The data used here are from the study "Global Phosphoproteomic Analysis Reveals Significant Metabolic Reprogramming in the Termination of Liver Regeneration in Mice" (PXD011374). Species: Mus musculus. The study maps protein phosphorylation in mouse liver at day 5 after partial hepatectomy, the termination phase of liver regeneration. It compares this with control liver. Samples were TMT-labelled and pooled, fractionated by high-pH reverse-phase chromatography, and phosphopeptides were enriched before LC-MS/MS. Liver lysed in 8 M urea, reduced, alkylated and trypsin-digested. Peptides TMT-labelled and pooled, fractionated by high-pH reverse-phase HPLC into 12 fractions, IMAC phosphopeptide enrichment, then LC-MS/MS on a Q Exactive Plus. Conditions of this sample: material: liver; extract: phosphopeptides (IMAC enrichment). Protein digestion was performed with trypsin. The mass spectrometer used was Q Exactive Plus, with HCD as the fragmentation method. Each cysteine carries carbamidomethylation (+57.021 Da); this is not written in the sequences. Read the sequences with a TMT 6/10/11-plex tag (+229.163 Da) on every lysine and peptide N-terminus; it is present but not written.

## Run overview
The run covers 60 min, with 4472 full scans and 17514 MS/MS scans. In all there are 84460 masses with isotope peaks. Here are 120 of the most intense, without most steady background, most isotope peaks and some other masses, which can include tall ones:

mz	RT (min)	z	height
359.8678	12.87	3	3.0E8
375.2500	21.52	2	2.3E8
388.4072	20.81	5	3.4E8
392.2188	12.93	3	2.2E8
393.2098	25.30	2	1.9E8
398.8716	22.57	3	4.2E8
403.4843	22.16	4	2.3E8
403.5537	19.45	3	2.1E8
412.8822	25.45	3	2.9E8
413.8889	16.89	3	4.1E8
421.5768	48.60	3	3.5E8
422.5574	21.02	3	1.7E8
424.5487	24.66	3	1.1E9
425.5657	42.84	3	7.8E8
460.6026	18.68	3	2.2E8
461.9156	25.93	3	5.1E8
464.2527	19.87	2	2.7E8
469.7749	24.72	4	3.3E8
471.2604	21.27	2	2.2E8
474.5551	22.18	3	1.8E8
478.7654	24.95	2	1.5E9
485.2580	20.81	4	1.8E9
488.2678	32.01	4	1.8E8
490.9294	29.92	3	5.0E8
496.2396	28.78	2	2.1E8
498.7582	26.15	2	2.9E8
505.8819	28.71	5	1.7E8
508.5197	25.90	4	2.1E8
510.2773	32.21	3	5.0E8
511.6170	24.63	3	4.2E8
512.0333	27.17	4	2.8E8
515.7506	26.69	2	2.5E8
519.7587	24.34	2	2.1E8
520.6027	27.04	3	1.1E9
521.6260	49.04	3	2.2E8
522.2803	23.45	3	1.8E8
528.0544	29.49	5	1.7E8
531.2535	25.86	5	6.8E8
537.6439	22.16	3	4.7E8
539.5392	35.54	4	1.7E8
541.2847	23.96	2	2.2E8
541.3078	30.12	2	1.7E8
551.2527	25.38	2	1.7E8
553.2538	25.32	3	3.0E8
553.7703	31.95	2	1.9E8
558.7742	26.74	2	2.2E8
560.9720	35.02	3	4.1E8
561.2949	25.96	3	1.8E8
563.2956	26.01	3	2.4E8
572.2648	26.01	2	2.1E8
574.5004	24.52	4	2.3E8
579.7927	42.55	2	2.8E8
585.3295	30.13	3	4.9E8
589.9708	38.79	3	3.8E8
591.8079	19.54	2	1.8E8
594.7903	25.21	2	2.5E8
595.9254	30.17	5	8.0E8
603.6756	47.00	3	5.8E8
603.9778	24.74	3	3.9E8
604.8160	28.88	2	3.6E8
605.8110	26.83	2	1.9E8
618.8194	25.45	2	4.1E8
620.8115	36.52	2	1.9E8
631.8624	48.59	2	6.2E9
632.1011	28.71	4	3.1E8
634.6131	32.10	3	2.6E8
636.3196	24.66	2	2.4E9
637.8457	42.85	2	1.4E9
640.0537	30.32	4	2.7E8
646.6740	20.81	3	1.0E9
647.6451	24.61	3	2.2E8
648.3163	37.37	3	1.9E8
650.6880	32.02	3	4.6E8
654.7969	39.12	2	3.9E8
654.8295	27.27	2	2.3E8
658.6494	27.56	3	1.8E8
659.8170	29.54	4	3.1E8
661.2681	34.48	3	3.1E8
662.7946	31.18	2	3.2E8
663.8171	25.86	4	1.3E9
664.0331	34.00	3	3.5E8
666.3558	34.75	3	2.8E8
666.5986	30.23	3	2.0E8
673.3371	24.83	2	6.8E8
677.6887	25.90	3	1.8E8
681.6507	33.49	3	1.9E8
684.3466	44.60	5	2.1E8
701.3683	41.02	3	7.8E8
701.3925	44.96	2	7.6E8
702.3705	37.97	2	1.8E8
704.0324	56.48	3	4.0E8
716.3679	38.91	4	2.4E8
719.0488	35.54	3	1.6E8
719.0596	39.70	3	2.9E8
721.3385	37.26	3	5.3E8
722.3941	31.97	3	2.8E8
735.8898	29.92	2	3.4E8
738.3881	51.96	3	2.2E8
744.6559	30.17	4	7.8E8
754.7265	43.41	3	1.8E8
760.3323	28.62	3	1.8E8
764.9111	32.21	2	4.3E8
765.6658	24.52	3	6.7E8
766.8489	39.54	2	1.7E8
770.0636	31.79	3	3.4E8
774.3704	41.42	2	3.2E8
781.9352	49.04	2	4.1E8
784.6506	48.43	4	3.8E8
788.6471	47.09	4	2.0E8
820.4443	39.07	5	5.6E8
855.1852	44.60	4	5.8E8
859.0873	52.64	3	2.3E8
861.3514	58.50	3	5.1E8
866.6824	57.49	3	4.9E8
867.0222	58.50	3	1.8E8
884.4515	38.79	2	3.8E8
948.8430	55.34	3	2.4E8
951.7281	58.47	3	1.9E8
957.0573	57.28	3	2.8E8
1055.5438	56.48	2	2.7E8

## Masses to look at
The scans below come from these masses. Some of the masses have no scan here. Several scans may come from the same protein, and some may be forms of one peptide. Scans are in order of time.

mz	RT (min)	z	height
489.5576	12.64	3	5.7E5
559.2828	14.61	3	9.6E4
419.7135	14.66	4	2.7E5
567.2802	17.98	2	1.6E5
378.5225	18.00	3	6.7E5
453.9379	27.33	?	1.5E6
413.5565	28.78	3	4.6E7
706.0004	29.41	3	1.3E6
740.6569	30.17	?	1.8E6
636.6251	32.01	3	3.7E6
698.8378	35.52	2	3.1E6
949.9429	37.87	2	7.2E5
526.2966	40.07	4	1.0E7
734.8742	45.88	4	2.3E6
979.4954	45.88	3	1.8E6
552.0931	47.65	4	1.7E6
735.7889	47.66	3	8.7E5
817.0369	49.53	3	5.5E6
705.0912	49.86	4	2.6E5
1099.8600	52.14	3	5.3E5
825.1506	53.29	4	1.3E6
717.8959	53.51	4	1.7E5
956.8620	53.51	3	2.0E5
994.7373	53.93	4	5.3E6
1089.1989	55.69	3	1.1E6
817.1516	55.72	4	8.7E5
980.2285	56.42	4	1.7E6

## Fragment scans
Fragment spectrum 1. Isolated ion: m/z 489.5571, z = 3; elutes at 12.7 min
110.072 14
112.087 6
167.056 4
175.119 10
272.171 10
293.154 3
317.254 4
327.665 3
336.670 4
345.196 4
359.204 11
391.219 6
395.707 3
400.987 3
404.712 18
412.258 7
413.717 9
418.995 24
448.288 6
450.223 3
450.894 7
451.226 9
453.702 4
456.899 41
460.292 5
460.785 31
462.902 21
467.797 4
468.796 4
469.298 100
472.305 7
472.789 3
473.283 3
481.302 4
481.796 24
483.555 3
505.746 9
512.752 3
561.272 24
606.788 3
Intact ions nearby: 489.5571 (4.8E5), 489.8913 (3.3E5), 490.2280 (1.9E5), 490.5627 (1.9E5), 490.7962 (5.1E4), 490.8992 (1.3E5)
Fragment assignments: 175.12 -> y1 | 359.20 -> y3 | 453.70 -> y7++ | 345.20 -> b1 | 561.27 -> b3 | 404.71 -> y7-H3PO4++ | 512.75 -> y9-H3PO4++ | 505.75 -> b7-H3PO4++ | 456.90 -> parent-H3PO4+++ | 483.56 -> parent-H2O+++ | 110.07 -> Imm-H | 112.09 -> Imm-R-NH3
Candidates, best first:
1) DTDHSRS[Phospho]PSR	moderate
2) DTDHS[Phospho]RSPSR	very weak
Same sequence; the site is what is uncertain.
From: Serine/arginine-rich splicing factor 4 (Srsf4, Q8VE97)

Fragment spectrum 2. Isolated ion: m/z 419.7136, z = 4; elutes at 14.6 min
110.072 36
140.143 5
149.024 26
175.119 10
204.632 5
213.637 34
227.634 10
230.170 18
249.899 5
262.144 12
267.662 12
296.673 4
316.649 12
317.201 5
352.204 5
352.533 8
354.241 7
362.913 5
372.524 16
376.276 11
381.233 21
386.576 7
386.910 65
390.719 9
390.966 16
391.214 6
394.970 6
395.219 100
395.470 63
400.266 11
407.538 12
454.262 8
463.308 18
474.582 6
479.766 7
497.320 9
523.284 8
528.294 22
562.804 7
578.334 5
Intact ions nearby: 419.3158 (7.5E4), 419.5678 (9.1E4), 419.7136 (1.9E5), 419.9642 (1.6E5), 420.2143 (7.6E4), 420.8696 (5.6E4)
Fragment assignments: 376.28 -> y1 | 463.31 -> y2 | 578.33 -> y3 | 479.77 -> y6++ | 528.29 -> y7++ | 352.53 -> y7+++ | 317.20 -> b1 | 454.26 -> b2 | 227.63 -> b2++ | 562.80 -> y8-H3PO4++ | 523.28 -> b3-H3PO4 | 262.14 -> b3-H3PO4++ | 395.22 -> parent-H3PO4++++ | 110.07 -> Imm-H | 230.17 -> tag ion | 395.47 -> parent-H3PO4++++ isotope
Candidates, best first:
1) SHS[Phospho]PSRHDSK	very strong
From: Serine/arginine-rich splicing factor 4 (Srsf4, Q8VE97)

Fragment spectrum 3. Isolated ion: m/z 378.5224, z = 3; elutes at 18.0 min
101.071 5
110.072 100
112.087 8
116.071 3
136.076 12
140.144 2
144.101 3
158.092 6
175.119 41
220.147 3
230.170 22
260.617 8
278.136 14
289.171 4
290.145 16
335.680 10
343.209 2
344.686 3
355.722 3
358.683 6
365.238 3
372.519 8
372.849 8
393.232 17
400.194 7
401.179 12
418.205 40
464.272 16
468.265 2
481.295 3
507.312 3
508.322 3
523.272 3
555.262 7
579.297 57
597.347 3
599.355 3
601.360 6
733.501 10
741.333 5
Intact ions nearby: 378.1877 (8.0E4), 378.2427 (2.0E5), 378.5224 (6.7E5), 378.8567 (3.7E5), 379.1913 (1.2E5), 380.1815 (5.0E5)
Fragment assignments: 175.12 -> y1 | 290.15 -> y2 | 418.21 -> y3 | 555.26 -> y4 | 278.14 -> y4++ | 741.33 -> y6 | 393.23 -> b1 | 464.27 -> b2 | 579.30 -> b3 | 358.68 -> b4++ | 158.09 -> y1-NH3 | 400.19 -> y3-H2O | 401.18 -> y3-NH3 | 365.24 -> a1 | 372.52 -> parent-H2O+++ | 372.85 -> parent-NH3+++ | 101.07 -> Imm-Q | 110.07 -> Imm-H | 112.09 -> Imm-R-NH3 | 136.08 -> Imm-Y | 230.17 -> tag ion
Candidates, best first:
1) YADHQDR	very strong
From: Mannan-binding lectin serine protease 2 (Masp2, Q91WP0)

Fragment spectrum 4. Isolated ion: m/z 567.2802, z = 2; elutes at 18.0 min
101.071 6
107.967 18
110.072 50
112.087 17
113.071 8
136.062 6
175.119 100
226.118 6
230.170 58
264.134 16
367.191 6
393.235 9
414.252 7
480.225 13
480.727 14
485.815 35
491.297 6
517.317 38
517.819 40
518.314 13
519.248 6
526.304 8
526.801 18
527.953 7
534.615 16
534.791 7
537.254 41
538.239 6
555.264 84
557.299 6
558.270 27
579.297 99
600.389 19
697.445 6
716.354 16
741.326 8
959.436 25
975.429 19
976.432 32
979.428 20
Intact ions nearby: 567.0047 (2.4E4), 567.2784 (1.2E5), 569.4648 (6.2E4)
Same neutral mass as scan 3, in a different charge state and at about the same time. Recurring here: that scan's b1, b3, y1, y4 and y6.
Fragment assignments: 175.12 -> y1 | 555.26 -> y4 | 741.33 -> y6 | 393.24 -> b1 | 579.30 -> b3 | 716.35 -> b4 | 959.44 -> b6 | 480.23 -> b6++ | 537.25 -> y4-H2O | 538.24 -> y4-NH3 | 558.27 -> parent-H2O++ | 101.07 -> Imm-Q | 110.07 -> Imm-H | 112.09 -> Imm-R-NH3 | 230.17 -> tag ion | 480.73 -> b6++ isotope
Candidates, best first:
1) YADHQDR	moderate
From: Mannan-binding lectin serine protease 2 (Masp2, Q91WP0), if the peptide is right

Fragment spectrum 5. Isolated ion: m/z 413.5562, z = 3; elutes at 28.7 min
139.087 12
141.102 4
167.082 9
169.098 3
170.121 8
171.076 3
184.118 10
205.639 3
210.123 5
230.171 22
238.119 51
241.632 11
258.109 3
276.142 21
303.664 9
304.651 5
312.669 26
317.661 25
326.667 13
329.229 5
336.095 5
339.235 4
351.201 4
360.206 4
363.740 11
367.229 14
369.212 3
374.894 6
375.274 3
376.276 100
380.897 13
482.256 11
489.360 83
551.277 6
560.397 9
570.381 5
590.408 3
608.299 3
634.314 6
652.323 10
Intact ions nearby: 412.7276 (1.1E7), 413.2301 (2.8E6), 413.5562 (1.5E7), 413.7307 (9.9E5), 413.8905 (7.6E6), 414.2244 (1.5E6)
Fragment assignments: no assignments
Candidates, best first: no peptide assigned

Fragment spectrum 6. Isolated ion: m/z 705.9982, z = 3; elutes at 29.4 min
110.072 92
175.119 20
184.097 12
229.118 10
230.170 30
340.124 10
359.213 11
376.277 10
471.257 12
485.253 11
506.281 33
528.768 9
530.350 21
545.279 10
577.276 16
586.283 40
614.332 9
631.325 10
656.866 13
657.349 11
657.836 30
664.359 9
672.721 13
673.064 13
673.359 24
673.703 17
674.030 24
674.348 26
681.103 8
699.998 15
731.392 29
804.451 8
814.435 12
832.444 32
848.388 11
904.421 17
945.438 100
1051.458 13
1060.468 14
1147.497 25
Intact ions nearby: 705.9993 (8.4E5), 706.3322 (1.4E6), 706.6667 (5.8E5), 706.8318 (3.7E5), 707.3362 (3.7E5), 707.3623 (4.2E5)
Fragment assignments: 175.12 -> y1 | 545.28 -> y4 | 848.39 -> y7 | 945.44 -> y8 | 1060.47 -> y9 | 1147.50 -> y10 | 359.21 -> b1 | 506.28 -> b2 | 731.39 -> b4 | 832.44 -> b5 | 485.25 -> b6++ | 528.77 -> b7++ | 586.28 -> b8++ | 814.44 -> b5-H2O | 577.28 -> b8-H2O++ | 700.00 -> parent-H2O+++ | 340.12 -> internal HSD | 110.07 -> Imm-H | 230.17 -> tag ion
Candidates, best first:
1) EFPQTHSDPSSEQQNR	strong
From: Glucocorticoid receptor (Nr3c1, P06537)

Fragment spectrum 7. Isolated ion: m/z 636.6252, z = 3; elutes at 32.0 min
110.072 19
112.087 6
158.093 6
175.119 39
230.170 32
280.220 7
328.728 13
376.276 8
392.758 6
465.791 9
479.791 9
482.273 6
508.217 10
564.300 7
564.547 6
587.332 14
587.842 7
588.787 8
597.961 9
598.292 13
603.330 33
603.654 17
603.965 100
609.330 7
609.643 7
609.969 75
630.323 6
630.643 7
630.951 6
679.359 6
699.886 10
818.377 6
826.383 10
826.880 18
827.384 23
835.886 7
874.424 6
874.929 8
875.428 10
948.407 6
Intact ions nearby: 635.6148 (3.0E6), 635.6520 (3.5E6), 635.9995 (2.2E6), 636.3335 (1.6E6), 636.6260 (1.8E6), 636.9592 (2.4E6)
Fragment assignments: 175.12 -> y1 | 158.09 -> y1-NH3 | 328.73 -> b2-H3PO4++ | 392.76 -> b3-H3PO4++ | 818.38 -> b9-H3PO4++ | 603.97 -> parent-H3PO4+++ | 630.95 -> parent-NH3+++ | 112.09 -> Imm-R-NH3 | 230.17 -> tag ion
Candidates, best first:
1) KS[Phospho]QECLCCER	strong
From: ALS2 C-terminal-like protein (Als2cl, Q60I26)

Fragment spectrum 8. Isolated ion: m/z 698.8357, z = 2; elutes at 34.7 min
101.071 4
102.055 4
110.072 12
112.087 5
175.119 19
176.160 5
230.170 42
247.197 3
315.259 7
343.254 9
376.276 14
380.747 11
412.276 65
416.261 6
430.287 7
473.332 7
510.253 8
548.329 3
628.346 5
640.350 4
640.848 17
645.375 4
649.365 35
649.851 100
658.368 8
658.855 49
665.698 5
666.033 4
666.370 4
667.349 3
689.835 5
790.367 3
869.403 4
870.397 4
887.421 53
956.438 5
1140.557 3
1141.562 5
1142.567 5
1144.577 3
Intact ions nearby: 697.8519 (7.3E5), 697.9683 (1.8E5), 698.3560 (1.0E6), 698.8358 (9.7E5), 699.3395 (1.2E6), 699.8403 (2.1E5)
Fragment assignments: 175.12 -> y1 | 790.37 -> y8 | 887.42 -> y9 | 343.25 -> b1 | 510.25 -> b2 | 869.40 -> y9-H2O | 870.40 -> y9-NH3 | 956.44 -> y10-H3PO4 | 412.28 -> b2-H3PO4 | 315.26 -> a1 | 649.85 -> parent-H3PO4++ | 689.84 -> parent-H2O++ | 102.06 -> Imm-E | 112.09 -> Imm-R-NH3 | 230.17 -> tag ion
Candidates, best first:
1) LS[Phospho]PPASSGSER	strong
From: Carbohydrate-responsive element-binding protein (Mlxipl, Q99MZ3)

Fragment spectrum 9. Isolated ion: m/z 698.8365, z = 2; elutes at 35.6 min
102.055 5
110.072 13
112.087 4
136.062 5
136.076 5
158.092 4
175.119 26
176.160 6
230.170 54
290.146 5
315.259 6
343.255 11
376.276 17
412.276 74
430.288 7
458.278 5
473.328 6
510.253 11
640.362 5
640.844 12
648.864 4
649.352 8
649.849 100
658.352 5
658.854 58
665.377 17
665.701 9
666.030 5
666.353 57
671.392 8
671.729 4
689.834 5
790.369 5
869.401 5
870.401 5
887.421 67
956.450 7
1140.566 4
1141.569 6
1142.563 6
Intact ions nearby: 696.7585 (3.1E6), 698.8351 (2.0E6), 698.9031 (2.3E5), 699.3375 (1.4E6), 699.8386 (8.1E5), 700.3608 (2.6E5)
Same precursor as scan 8. Recurring here: that scan's b1, b2, y1, y8 and y9.
Fragment assignments: 175.12 -> y1 | 790.37 -> y8 | 887.42 -> y9 | 343.26 -> b1 | 510.25 -> b2 | 158.09 -> y1-NH3 | 870.40 -> y9-NH3 | 956.45 -> y10-H3PO4 | 412.28 -> b2-H3PO4 | 315.26 -> a1 | 649.85 -> parent-H3PO4++ | 689.83 -> parent-H2O++ | 102.06 -> Imm-E | 112.09 -> Imm-R-NH3 | 230.17 -> tag ion
Candidates, best first:
1) LS[Phospho]PPASSGSER	strong
From: Carbohydrate-responsive element-binding protein (Mlxipl, Q99MZ3)

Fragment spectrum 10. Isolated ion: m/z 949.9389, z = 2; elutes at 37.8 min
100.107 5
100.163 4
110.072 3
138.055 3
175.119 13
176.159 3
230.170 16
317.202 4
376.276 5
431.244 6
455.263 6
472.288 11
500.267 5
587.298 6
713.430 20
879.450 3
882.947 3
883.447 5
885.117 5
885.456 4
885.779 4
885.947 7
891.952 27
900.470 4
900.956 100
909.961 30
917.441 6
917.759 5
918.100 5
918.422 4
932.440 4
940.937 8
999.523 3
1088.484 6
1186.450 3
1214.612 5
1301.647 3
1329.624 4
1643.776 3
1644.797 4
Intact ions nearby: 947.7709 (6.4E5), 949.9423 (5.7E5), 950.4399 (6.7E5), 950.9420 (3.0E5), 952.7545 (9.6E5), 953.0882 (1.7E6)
Fragment assignments: 175.12 -> y1 | 472.29 -> y4 | 713.43 -> y6 | 999.52 -> y10 | 500.27 -> y10++ | 1214.61 -> y13 | 1301.65 -> y14 | 317.20 -> b1 | 431.24 -> b2 | 1186.45 -> b11 | 455.26 -> y4-NH3 | 587.30 -> b4-H3PO4 | 1088.48 -> b11-H3PO4 | 1329.62 -> b13-H3PO4 | 900.96 -> parent-H3PO4++ | 940.94 -> parent-H2O++ | 230.17 -> tag ion
Candidates, best first:
1) SNS[Phospho]SGGTGGGDLQPSLR	moderate
2) SNSS[Phospho]GGTGGGDLQPSLR	very weak
Same sequence; the site is what is uncertain.
From: Ankyrin repeat domain 50 (Ankrd50, F7BE84)

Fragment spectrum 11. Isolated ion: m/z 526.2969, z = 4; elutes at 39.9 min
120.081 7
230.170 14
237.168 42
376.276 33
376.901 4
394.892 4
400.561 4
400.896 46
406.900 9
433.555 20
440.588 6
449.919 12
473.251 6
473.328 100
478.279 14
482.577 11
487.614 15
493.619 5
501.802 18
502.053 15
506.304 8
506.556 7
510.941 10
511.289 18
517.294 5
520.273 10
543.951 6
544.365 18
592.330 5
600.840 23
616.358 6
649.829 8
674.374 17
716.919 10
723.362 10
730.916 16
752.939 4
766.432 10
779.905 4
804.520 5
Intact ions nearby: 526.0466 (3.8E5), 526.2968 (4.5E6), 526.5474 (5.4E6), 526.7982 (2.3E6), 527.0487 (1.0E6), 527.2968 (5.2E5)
Fragment assignments: 376.28 -> y1 | 473.33 -> y2 | 237.17 -> y2++ | 544.37 -> y3 | 804.52 -> y5 | 649.83 -> b7++ | 433.56 -> b7+++ | 723.36 -> b8++ | 482.58 -> b8+++ | 779.91 -> b9++ | 520.27 -> b9+++ | 543.95 -> b10+++ | 600.84 -> b7-H3PO4++ | 674.37 -> b8-H3PO4++ | 730.92 -> b9-H3PO4++ | 766.43 -> b10-H3PO4++ | 501.80 -> parent-H3PO4++++ | 120.08 -> Imm-F | 230.17 -> tag ion | 502.05 -> parent-H3PO4++++ isotope
Candidates, best first:
1) KS[Phospho]SREGDFLAPK	weak
2) KSS[Phospho]REGDFLAPK	weak
Same sequence; the site is what is uncertain.
From: Carbohydrate-responsive element-binding protein (Mlxipl, Q99MZ3)

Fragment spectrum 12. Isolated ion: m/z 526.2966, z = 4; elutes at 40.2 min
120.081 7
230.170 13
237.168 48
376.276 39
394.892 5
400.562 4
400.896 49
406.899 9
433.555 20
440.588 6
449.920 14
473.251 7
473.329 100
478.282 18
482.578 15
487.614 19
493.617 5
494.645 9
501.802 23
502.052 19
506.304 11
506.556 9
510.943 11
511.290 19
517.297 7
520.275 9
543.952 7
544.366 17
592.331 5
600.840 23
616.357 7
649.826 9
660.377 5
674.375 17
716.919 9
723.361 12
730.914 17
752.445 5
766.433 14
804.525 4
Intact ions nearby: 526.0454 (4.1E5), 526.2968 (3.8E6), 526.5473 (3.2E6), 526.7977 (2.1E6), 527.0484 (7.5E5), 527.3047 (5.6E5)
Fragment assignments: 376.28 -> y1 | 473.33 -> y2 | 237.17 -> y2++ | 544.37 -> y3 | 804.53 -> y5 | 649.83 -> b7++ | 433.56 -> b7+++ | 723.36 -> b8++ | 482.58 -> b8+++ | 520.28 -> b9+++ | 543.95 -> b10+++ | 600.84 -> b7-H3PO4++ | 674.38 -> b8-H3PO4++ | 730.91 -> b9-H3PO4++ | 766.43 -> b10-H3PO4++ | 501.80 -> parent-H3PO4++++ | 120.08 -> Imm-F | 230.17 -> tag ion | 502.05 -> parent-H3PO4++++ isotope
Candidates, best first:
1) KS[Phospho]SREGDFLAPK	weak
2) KSS[Phospho]REGDFLAPK	weak
Same sequence; the site is what is uncertain.
From: Carbohydrate-responsive element-binding protein (Mlxipl, Q99MZ3)

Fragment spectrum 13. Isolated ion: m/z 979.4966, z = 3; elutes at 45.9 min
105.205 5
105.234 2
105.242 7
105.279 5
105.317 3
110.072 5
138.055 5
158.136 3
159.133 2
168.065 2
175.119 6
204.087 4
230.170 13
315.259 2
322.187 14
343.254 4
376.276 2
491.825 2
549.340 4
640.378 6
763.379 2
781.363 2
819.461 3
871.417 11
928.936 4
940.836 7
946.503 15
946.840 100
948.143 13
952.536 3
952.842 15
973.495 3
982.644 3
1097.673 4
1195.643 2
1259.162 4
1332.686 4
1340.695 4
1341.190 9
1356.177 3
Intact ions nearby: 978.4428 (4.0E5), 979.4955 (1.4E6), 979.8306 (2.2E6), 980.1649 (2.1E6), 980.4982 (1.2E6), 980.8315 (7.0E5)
Fragment assignments: 175.12 -> y1 | 322.19 -> y2 | 781.36 -> y6 | 763.38 -> y10++ | 871.42 -> y12++ | 928.94 -> y13++ | 343.25 -> b1 | 1195.64 -> b6 | 982.64 -> b5-H3PO4 | 491.83 -> b5-H3PO4++ | 1097.67 -> b6-H3PO4 | 549.34 -> b6-H3PO4++ | 1259.16 -> b16-H3PO4++ | 1332.69 -> b17-H3PO4++ | 315.26 -> a1 | 946.84 -> parent-H3PO4+++ | 973.50 -> parent-H2O+++ | 230.17 -> tag ion
Candidates, best first:
1) IQAKT[Phospho]DSEEKEEQMAEFR	strong
From: Tryptophan 2,3-dioxygenase (Tdo2, P48776)

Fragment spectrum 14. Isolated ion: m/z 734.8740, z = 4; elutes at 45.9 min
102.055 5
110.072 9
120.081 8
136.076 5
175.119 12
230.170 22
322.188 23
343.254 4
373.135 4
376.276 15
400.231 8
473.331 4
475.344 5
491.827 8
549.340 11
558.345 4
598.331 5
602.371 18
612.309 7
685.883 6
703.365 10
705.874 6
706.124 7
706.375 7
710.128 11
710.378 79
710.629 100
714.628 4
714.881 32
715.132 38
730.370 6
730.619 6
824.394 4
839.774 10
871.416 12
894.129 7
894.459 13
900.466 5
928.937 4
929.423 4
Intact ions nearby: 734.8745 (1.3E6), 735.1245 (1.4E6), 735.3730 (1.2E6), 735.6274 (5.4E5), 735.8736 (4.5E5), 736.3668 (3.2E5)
The same neutral mass as scan 13, at another charge and at about the same time. Shared peaks include scan 13's b1, y1, y2, y12++ and y13++.
Fragment assignments: 175.12 -> y1 | 322.19 -> y2 | 871.42 -> y12++ | 928.94 -> y13++ | 343.25 -> b1 | 598.33 -> b6++ | 706.38 -> b8++ | 491.83 -> b5-H3PO4++ | 549.34 -> b6-H3PO4++ | 710.38 -> parent-H3PO4++++ | 730.37 -> parent-H2O++++ | 730.62 -> parent-NH3++++ | 102.06 -> Imm-E | 120.08 -> Imm-F | 230.17 -> tag ion | 710.63 -> parent-H3PO4++++ isotope
Candidates, best first:
1) IQAKT[Phospho]DSEEKEEQMAEFR	strong
From: Tryptophan 2,3-dioxygenase (Tdo2, P48776)

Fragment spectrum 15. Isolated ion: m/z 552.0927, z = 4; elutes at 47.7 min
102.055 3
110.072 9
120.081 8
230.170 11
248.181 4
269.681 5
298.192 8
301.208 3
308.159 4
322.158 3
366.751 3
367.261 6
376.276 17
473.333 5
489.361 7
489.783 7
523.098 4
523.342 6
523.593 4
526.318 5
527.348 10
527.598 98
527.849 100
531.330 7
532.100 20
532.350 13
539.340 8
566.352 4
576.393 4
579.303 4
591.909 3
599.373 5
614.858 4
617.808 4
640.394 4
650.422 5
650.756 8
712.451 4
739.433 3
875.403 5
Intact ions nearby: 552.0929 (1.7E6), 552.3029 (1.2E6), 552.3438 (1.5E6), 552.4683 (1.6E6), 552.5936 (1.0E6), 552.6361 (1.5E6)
Fragment assignments: 376.28 -> y1 | 473.33 -> y2 | 367.26 -> y5+++ | 599.37 -> b3 | 712.45 -> b4 | 591.91 -> y6-H3PO4++ | 527.60 -> parent-H3PO4++++ | 230.17 -> tag ion | 527.85 -> parent-H3PO4++++ isotope
Candidates, best first:
1) IQQLVNT[Phospho]LKRPK	very strong
From: Disco interacting protein 2 homolog C (Dip2c, E9PWR4)

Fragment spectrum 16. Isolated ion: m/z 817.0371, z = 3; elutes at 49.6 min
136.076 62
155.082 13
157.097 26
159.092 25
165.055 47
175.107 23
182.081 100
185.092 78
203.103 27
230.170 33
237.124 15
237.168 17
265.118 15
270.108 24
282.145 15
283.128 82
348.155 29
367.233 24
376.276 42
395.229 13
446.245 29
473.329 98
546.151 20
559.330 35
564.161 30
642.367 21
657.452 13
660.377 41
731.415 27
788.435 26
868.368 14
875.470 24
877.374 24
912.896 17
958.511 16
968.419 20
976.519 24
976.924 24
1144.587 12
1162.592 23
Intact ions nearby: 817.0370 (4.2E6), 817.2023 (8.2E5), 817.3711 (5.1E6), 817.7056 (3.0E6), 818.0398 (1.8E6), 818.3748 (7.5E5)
Fragment assignments: no assignments
Candidates, best first: unknown

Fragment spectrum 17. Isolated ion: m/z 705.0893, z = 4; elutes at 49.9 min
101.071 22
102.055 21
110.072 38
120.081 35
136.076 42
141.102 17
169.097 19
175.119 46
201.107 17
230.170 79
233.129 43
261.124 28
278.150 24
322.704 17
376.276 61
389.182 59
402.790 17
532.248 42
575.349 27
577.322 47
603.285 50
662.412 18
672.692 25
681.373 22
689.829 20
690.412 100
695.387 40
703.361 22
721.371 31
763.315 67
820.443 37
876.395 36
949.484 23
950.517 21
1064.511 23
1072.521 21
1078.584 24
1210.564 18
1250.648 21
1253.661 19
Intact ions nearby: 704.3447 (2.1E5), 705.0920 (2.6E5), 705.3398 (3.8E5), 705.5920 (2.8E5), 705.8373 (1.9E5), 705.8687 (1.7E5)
Fragment assignments: no assignments
Candidates, best first: unassigned

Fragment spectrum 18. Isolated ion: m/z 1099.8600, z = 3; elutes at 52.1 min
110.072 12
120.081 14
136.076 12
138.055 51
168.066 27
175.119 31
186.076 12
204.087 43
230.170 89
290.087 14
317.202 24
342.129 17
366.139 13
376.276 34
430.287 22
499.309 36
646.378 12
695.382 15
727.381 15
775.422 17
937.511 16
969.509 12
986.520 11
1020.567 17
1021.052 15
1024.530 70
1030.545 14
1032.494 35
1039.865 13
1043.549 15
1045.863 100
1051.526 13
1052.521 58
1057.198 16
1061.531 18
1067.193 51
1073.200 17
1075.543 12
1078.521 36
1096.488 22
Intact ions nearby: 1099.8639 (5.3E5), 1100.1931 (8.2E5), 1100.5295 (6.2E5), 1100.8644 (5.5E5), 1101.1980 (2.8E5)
Fragment assignments: 175.12 -> y1 | 1096.49 -> y9 | 727.38 -> y10++ | 969.51 -> y14++ | 1075.54 -> y16++ | 317.20 -> b1 | 430.29 -> b2 | 1032.49 -> y9-CH4SO | 695.38 -> y10-CH4SO++ | 937.51 -> y14-CH4SO++ | 1043.55 -> y16-CH4SO++ | 499.31 -> b3-H3PO4 | 646.38 -> b4-H3PO4 | 775.42 -> b5-H3PO4 | 1067.19 -> parent-H3PO4+++ | 1078.52 -> parent-CH4SO+++ | 342.13 -> internal PDE | 120.08 -> Imm-F | 136.08 -> Imm-Y | 230.17 -> tag ion
Candidates, best first:
1) SLS[Phospho]FEM[Oxidation]QPDELLEKPMSPM[Oxidation]QYAR	weak
2) SLS[Phospho]FEM[Oxidation]QPDELLEKPM[Oxidation]SPMQYAR	very weak
Same sequence; the site is what is uncertain.
From: Influenza virus NS1A-binding protein homolog (Ivns1abp, Q920Q8)

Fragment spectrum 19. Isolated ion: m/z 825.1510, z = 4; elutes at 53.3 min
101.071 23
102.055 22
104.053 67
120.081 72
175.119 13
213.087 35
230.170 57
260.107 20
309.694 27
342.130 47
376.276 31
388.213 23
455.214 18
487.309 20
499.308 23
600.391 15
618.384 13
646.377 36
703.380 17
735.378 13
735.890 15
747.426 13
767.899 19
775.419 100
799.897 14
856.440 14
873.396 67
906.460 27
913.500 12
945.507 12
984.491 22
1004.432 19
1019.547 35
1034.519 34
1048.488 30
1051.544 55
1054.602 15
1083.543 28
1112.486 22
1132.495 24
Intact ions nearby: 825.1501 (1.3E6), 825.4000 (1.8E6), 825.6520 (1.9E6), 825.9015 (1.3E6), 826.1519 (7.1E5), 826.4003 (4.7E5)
Fragment assignments: 175.12 -> y1 | 1112.49 -> y9 | 735.38 -> y10++ | 799.90 -> y11++ | 856.44 -> y12++ | 1083.54 -> y16++ | 873.40 -> b5 | 1004.43 -> b6 | 1132.50 -> b7 | 1048.49 -> y9-CH4SO | 703.38 -> y10-CH4SO++ | 767.90 -> y11-CH4SO++ | 1051.54 -> y16-CH4SO++ | 499.31 -> b3-H3PO4 | 646.38 -> b4-H3PO4 | 775.42 -> b5-H3PO4 | 906.46 -> b6-H3PO4 | 1034.52 -> b7-H3PO4 | 213.09 -> internal PD | 260.11 -> internal MQ | 342.13 -> internal PDE | 455.21 -> internal PDEL | 487.31 -> internal EK | 600.39 -> internal LEK | 101.07 -> Imm-Q | 102.06 -> Imm-E | 104.05 -> Imm-M | 120.08 -> Imm-F | 230.17 -> tag ion
Candidates, best first:
1) SLS[Phospho]FEMQPDELLEKPM[Oxidation]SPM[Oxidation]QYAR	weak
2) S[Phospho]LSFEMQPDELLEKPM[Oxidation]SPM[Oxidation]QYAR	very weak
Same sequence; the site is what is uncertain.
From: Influenza virus NS1A-binding protein homolog (Ivns1abp, Q920Q8)

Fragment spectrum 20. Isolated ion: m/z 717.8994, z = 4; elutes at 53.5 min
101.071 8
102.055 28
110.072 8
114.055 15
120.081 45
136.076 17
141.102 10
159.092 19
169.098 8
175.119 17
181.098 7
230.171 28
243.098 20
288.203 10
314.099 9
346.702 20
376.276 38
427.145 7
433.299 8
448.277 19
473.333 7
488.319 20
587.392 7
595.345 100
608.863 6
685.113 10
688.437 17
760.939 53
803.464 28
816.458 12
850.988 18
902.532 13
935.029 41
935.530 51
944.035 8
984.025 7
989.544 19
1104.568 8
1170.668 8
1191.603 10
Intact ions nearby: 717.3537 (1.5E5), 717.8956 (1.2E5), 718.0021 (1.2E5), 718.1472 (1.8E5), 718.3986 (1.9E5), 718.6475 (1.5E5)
Fragment assignments: 175.12 -> y1 | 1170.67 -> y12 | 760.94 -> y15++ | 984.03 -> y19++ | 448.28 -> b2 | 595.35 -> b3 | 902.53 -> b6 | 850.99 -> y17-H3PO4++ | 935.03 -> y19-H3PO4++ | 141.10 -> internal PA-CO | 169.10 -> internal PA | 120.08 -> Imm-F | 230.17 -> tag ion | 935.53 -> y19-H3PO4++ isotope
Candidates, best first:
1) AFFPPIPAPT[Phospho]PPRPPPGPATLAPPR	strong
From: Carbohydrate-responsive element-binding protein (Mlxipl, Q99MZ3)

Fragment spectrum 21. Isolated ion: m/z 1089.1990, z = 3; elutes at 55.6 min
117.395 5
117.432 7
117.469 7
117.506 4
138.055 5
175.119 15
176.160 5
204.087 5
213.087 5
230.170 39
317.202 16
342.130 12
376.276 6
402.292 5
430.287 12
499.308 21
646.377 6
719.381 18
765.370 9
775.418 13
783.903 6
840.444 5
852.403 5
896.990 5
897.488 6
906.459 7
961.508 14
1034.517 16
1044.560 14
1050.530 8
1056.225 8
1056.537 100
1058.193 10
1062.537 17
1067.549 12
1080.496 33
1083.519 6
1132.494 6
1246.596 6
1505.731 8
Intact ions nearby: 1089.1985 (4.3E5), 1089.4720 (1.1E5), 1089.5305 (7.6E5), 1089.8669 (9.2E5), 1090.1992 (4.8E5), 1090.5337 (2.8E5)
Fragment assignments: 175.12 -> y1 | 765.37 -> y6 | 852.40 -> y7 | 1080.50 -> y9 | 719.38 -> y10++ | 783.90 -> y11++ | 840.44 -> y12++ | 896.99 -> y13++ | 961.51 -> y14++ | 1067.55 -> y16++ | 317.20 -> b1 | 430.29 -> b2 | 1132.49 -> b7 | 499.31 -> b3-H3PO4 | 646.38 -> b4-H3PO4 | 775.42 -> b5-H3PO4 | 906.46 -> b6-H3PO4 | 1034.52 -> b7-H3PO4 | 1246.60 -> b9-H3PO4 | 1044.56 -> b14-H3PO4++ | 402.29 -> a2 | 1056.54 -> parent-H3PO4+++ | 1083.52 -> parent-NH3+++ | 213.09 -> internal PD | 342.13 -> internal PDE | 230.17 -> tag ion | 897.49 -> y13++ isotope
Candidates, best first:
1) SLS[Phospho]FEMQPDELLEKPMSPMQYAR	very strong
From: Influenza virus NS1A-binding protein homolog (Ivns1abp, Q920Q8)

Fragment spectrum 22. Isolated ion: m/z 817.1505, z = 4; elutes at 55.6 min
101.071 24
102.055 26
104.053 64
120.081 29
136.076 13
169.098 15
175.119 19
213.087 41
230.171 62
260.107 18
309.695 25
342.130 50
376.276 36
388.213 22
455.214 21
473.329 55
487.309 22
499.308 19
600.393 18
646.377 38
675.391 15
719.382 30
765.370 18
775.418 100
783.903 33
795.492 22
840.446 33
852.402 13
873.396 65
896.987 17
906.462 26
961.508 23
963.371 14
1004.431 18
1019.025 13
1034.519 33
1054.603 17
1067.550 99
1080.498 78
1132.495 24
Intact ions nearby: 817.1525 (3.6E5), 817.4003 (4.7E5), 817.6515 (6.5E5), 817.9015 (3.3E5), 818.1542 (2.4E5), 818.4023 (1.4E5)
The same neutral mass as scan 21, in a different charge state and at about the same time. The peaks in common include that scan's y7, y9, y10++, y11++, y12++, y13++, y14++ and y16++.
Fragment assignments: 175.12 -> y1 | 765.37 -> y6 | 852.40 -> y7 | 1080.50 -> y9 | 719.38 -> y10++ | 783.90 -> y11++ | 840.45 -> y12++ | 896.99 -> y13++ | 961.51 -> y14++ | 1019.03 -> y15++ | 1067.55 -> y16++ | 873.40 -> b5 | 1004.43 -> b6 | 1132.50 -> b7 | 499.31 -> b3-H3PO4 | 646.38 -> b4-H3PO4 | 775.42 -> b5-H3PO4 | 906.46 -> b6-H3PO4 | 1034.52 -> b7-H3PO4 | 213.09 -> internal PD | 260.11 -> internal MQ | 342.13 -> internal PDE | 455.21 -> internal PDEL | 487.31 -> internal EK | 600.39 -> internal LEK | 101.07 -> Imm-Q | 102.06 -> Imm-E | 104.05 -> Imm-M | 120.08 -> Imm-F | 136.08 -> Imm-Y | 230.17 -> tag ion
Candidates, best first:
1) SLS[Phospho]FEMQPDELLEKPMSPMQYAR	weak
2) S[Phospho]LSFEMQPDELLEKPMSPMQYAR	weak
Same sequence; the site is what is uncertain.
From: Influenza virus NS1A-binding protein homolog (Ivns1abp, Q920Q8)

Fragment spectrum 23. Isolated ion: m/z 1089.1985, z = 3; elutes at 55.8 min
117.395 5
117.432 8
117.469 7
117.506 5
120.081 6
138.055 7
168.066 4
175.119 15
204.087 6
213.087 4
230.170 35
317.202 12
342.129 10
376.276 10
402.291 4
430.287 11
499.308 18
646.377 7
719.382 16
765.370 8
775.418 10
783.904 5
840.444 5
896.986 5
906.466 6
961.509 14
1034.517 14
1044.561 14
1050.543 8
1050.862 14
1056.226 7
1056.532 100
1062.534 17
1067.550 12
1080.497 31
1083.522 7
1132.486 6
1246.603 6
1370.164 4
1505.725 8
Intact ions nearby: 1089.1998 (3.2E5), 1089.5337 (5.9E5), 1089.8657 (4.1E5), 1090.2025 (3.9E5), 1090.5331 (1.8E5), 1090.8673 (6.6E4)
Same precursor as scan 21 and at about the same time. The peaks in common include that scan's y6, y9, y10++, y11++, y12++, y13++, y14++ and y16++.
Fragment assignments: 175.12 -> y1 | 765.37 -> y6 | 1080.50 -> y9 | 719.38 -> y10++ | 783.90 -> y11++ | 840.44 -> y12++ | 896.99 -> y13++ | 961.51 -> y14++ | 1067.55 -> y16++ | 317.20 -> b1 | 430.29 -> b2 | 1132.49 -> b7 | 499.31 -> b3-H3PO4 | 646.38 -> b4-H3PO4 | 775.42 -> b5-H3PO4 | 906.47 -> b6-H3PO4 | 1034.52 -> b7-H3PO4 | 1246.60 -> b9-H3PO4 | 1044.56 -> b14-H3PO4++ | 402.29 -> a2 | 1056.53 -> parent-H3PO4+++ | 1083.52 -> parent-NH3+++ | 213.09 -> internal PD | 342.13 -> internal PDE | 120.08 -> Imm-F | 230.17 -> tag ion
Candidates, best first:
1) SLS[Phospho]FEMQPDELLEKPMSPMQYAR	very strong
From: Influenza virus NS1A-binding protein homolog (Ivns1abp, Q920Q8)

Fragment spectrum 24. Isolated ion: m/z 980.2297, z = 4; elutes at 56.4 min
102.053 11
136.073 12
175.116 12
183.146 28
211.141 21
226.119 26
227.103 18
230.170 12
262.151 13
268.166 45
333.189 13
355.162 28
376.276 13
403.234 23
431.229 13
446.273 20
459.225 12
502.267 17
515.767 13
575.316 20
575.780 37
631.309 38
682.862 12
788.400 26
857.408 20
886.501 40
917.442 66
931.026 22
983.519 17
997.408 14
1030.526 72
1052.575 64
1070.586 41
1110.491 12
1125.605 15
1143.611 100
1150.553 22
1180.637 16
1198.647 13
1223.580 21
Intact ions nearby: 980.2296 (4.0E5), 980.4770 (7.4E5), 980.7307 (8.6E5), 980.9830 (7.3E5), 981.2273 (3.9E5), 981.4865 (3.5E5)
Fragment assignments: 262.15 -> y2 | 333.19 -> y3 | 446.27 -> y4 | 575.32 -> y5 | 886.50 -> y8 | 1150.55 -> y10 | 575.78 -> y10++ | 788.40 -> b6 | 917.44 -> b7 | 1030.53 -> b8 | 1143.61 -> b9 | 1052.58 -> y10-H3PO4 | 1180.64 -> y12-H3PO4 | 1125.61 -> b9-H2O | 226.12 -> internal PQ | 227.10 -> internal EP | 268.17 -> internal PLG | 355.16 -> internal EPQ | 431.23 -> internal PLGY | 502.27 -> internal PLGYA | 631.31 -> internal PLGYAE | 230.17 -> tag ion
Candidates, best first:
1) EGSLGDELLPLGYAEPEPQEGASAGAPS[Phospho]PTLELASR	strong
From: BTB/POZ domain-containing protein KCTD12 (Kctd12, Q6WVG3)

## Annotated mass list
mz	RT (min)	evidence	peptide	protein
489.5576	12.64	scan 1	DTDHSRS[Phospho]PSR (site uncertain)	Srsf4
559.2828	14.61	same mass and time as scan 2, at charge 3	SHS[Phospho]PSRHDSK	Srsf4
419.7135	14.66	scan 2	SHS[Phospho]PSRHDSK	Srsf4
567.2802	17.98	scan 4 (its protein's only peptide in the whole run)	YADHQDR (uncertain)	Masp2, if the peptide is right (rests on one peptide)
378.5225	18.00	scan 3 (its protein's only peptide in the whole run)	YADHQDR	Masp2 (rests on one peptide)
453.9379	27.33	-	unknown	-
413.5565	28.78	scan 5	unknown	-
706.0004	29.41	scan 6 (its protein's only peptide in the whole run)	EFPQTHSDPSSEQQNR	Nr3c1 (rests on one peptide)
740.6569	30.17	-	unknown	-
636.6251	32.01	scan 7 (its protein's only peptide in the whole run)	KS[Phospho]QECLCCER	Als2cl (rests on one peptide)
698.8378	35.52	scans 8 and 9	LS[Phospho]PPASSGSER	Mlxipl
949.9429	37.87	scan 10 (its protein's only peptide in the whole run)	SNS[Phospho]SGGTGGGDLQPSLR (site uncertain)	Ankrd50 (rests on one peptide)
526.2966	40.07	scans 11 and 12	KS[Phospho]SREGDFLAPK (site uncertain)	Mlxipl
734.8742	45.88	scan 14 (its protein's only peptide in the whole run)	IQAKT[Phospho]DSEEKEEQMAEFR	Tdo2 (rests on one peptide)
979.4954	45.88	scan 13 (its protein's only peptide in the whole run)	IQAKT[Phospho]DSEEKEEQMAEFR	Tdo2 (rests on one peptide)
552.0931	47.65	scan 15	IQQLVNT[Phospho]LKRPK	Dip2c
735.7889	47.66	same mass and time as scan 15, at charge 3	IQQLVNT[Phospho]LKRPK	Dip2c
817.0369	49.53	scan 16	unknown	-
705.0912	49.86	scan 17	unknown	-
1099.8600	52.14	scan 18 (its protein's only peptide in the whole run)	SLS[Phospho]FEM[Oxidation]QPDELLEKPMSPM[Oxidation]QYAR (site uncertain)	Ivns1abp (rests on one peptide)
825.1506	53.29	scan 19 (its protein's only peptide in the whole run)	SLS[Phospho]FEMQPDELLEKPM[Oxidation]SPM[Oxidation]QYAR (site uncertain)	Ivns1abp (rests on one peptide)
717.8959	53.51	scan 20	AFFPPIPAPT[Phospho]PPRPPPGPATLAPPR	Mlxipl
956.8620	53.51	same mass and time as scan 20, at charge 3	AFFPPIPAPT[Phospho]PPRPPPGPATLAPPR	Mlxipl
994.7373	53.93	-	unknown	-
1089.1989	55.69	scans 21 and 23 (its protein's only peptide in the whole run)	SLS[Phospho]FEMQPDELLEKPMSPMQYAR	Ivns1abp (rests on one peptide)
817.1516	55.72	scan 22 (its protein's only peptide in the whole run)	SLS[Phospho]FEMQPDELLEKPMSPMQYAR (site uncertain)	Ivns1abp (rests on one peptide)
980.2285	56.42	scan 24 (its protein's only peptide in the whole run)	EGSLGDELLPLGYAEPEPQEGASAGAPS[Phospho]PTLELASR	Kctd12 (rests on one peptide)

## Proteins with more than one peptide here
- Scans 1 and 2: 2 peptides of Serine/arginine-rich splicing factor 4 (Srsf4, Q8VE97). These scans cover residues 289-298 and 395-404 of its 489 residues.
- Scans 8, 9, 11, 12 and 20: 3 peptides of Carbohydrate-responsive element-binding protein (Mlxipl, Q99MZ3). These scans cover residues 194-205, 579-603 and 613-623 of its 864 residues.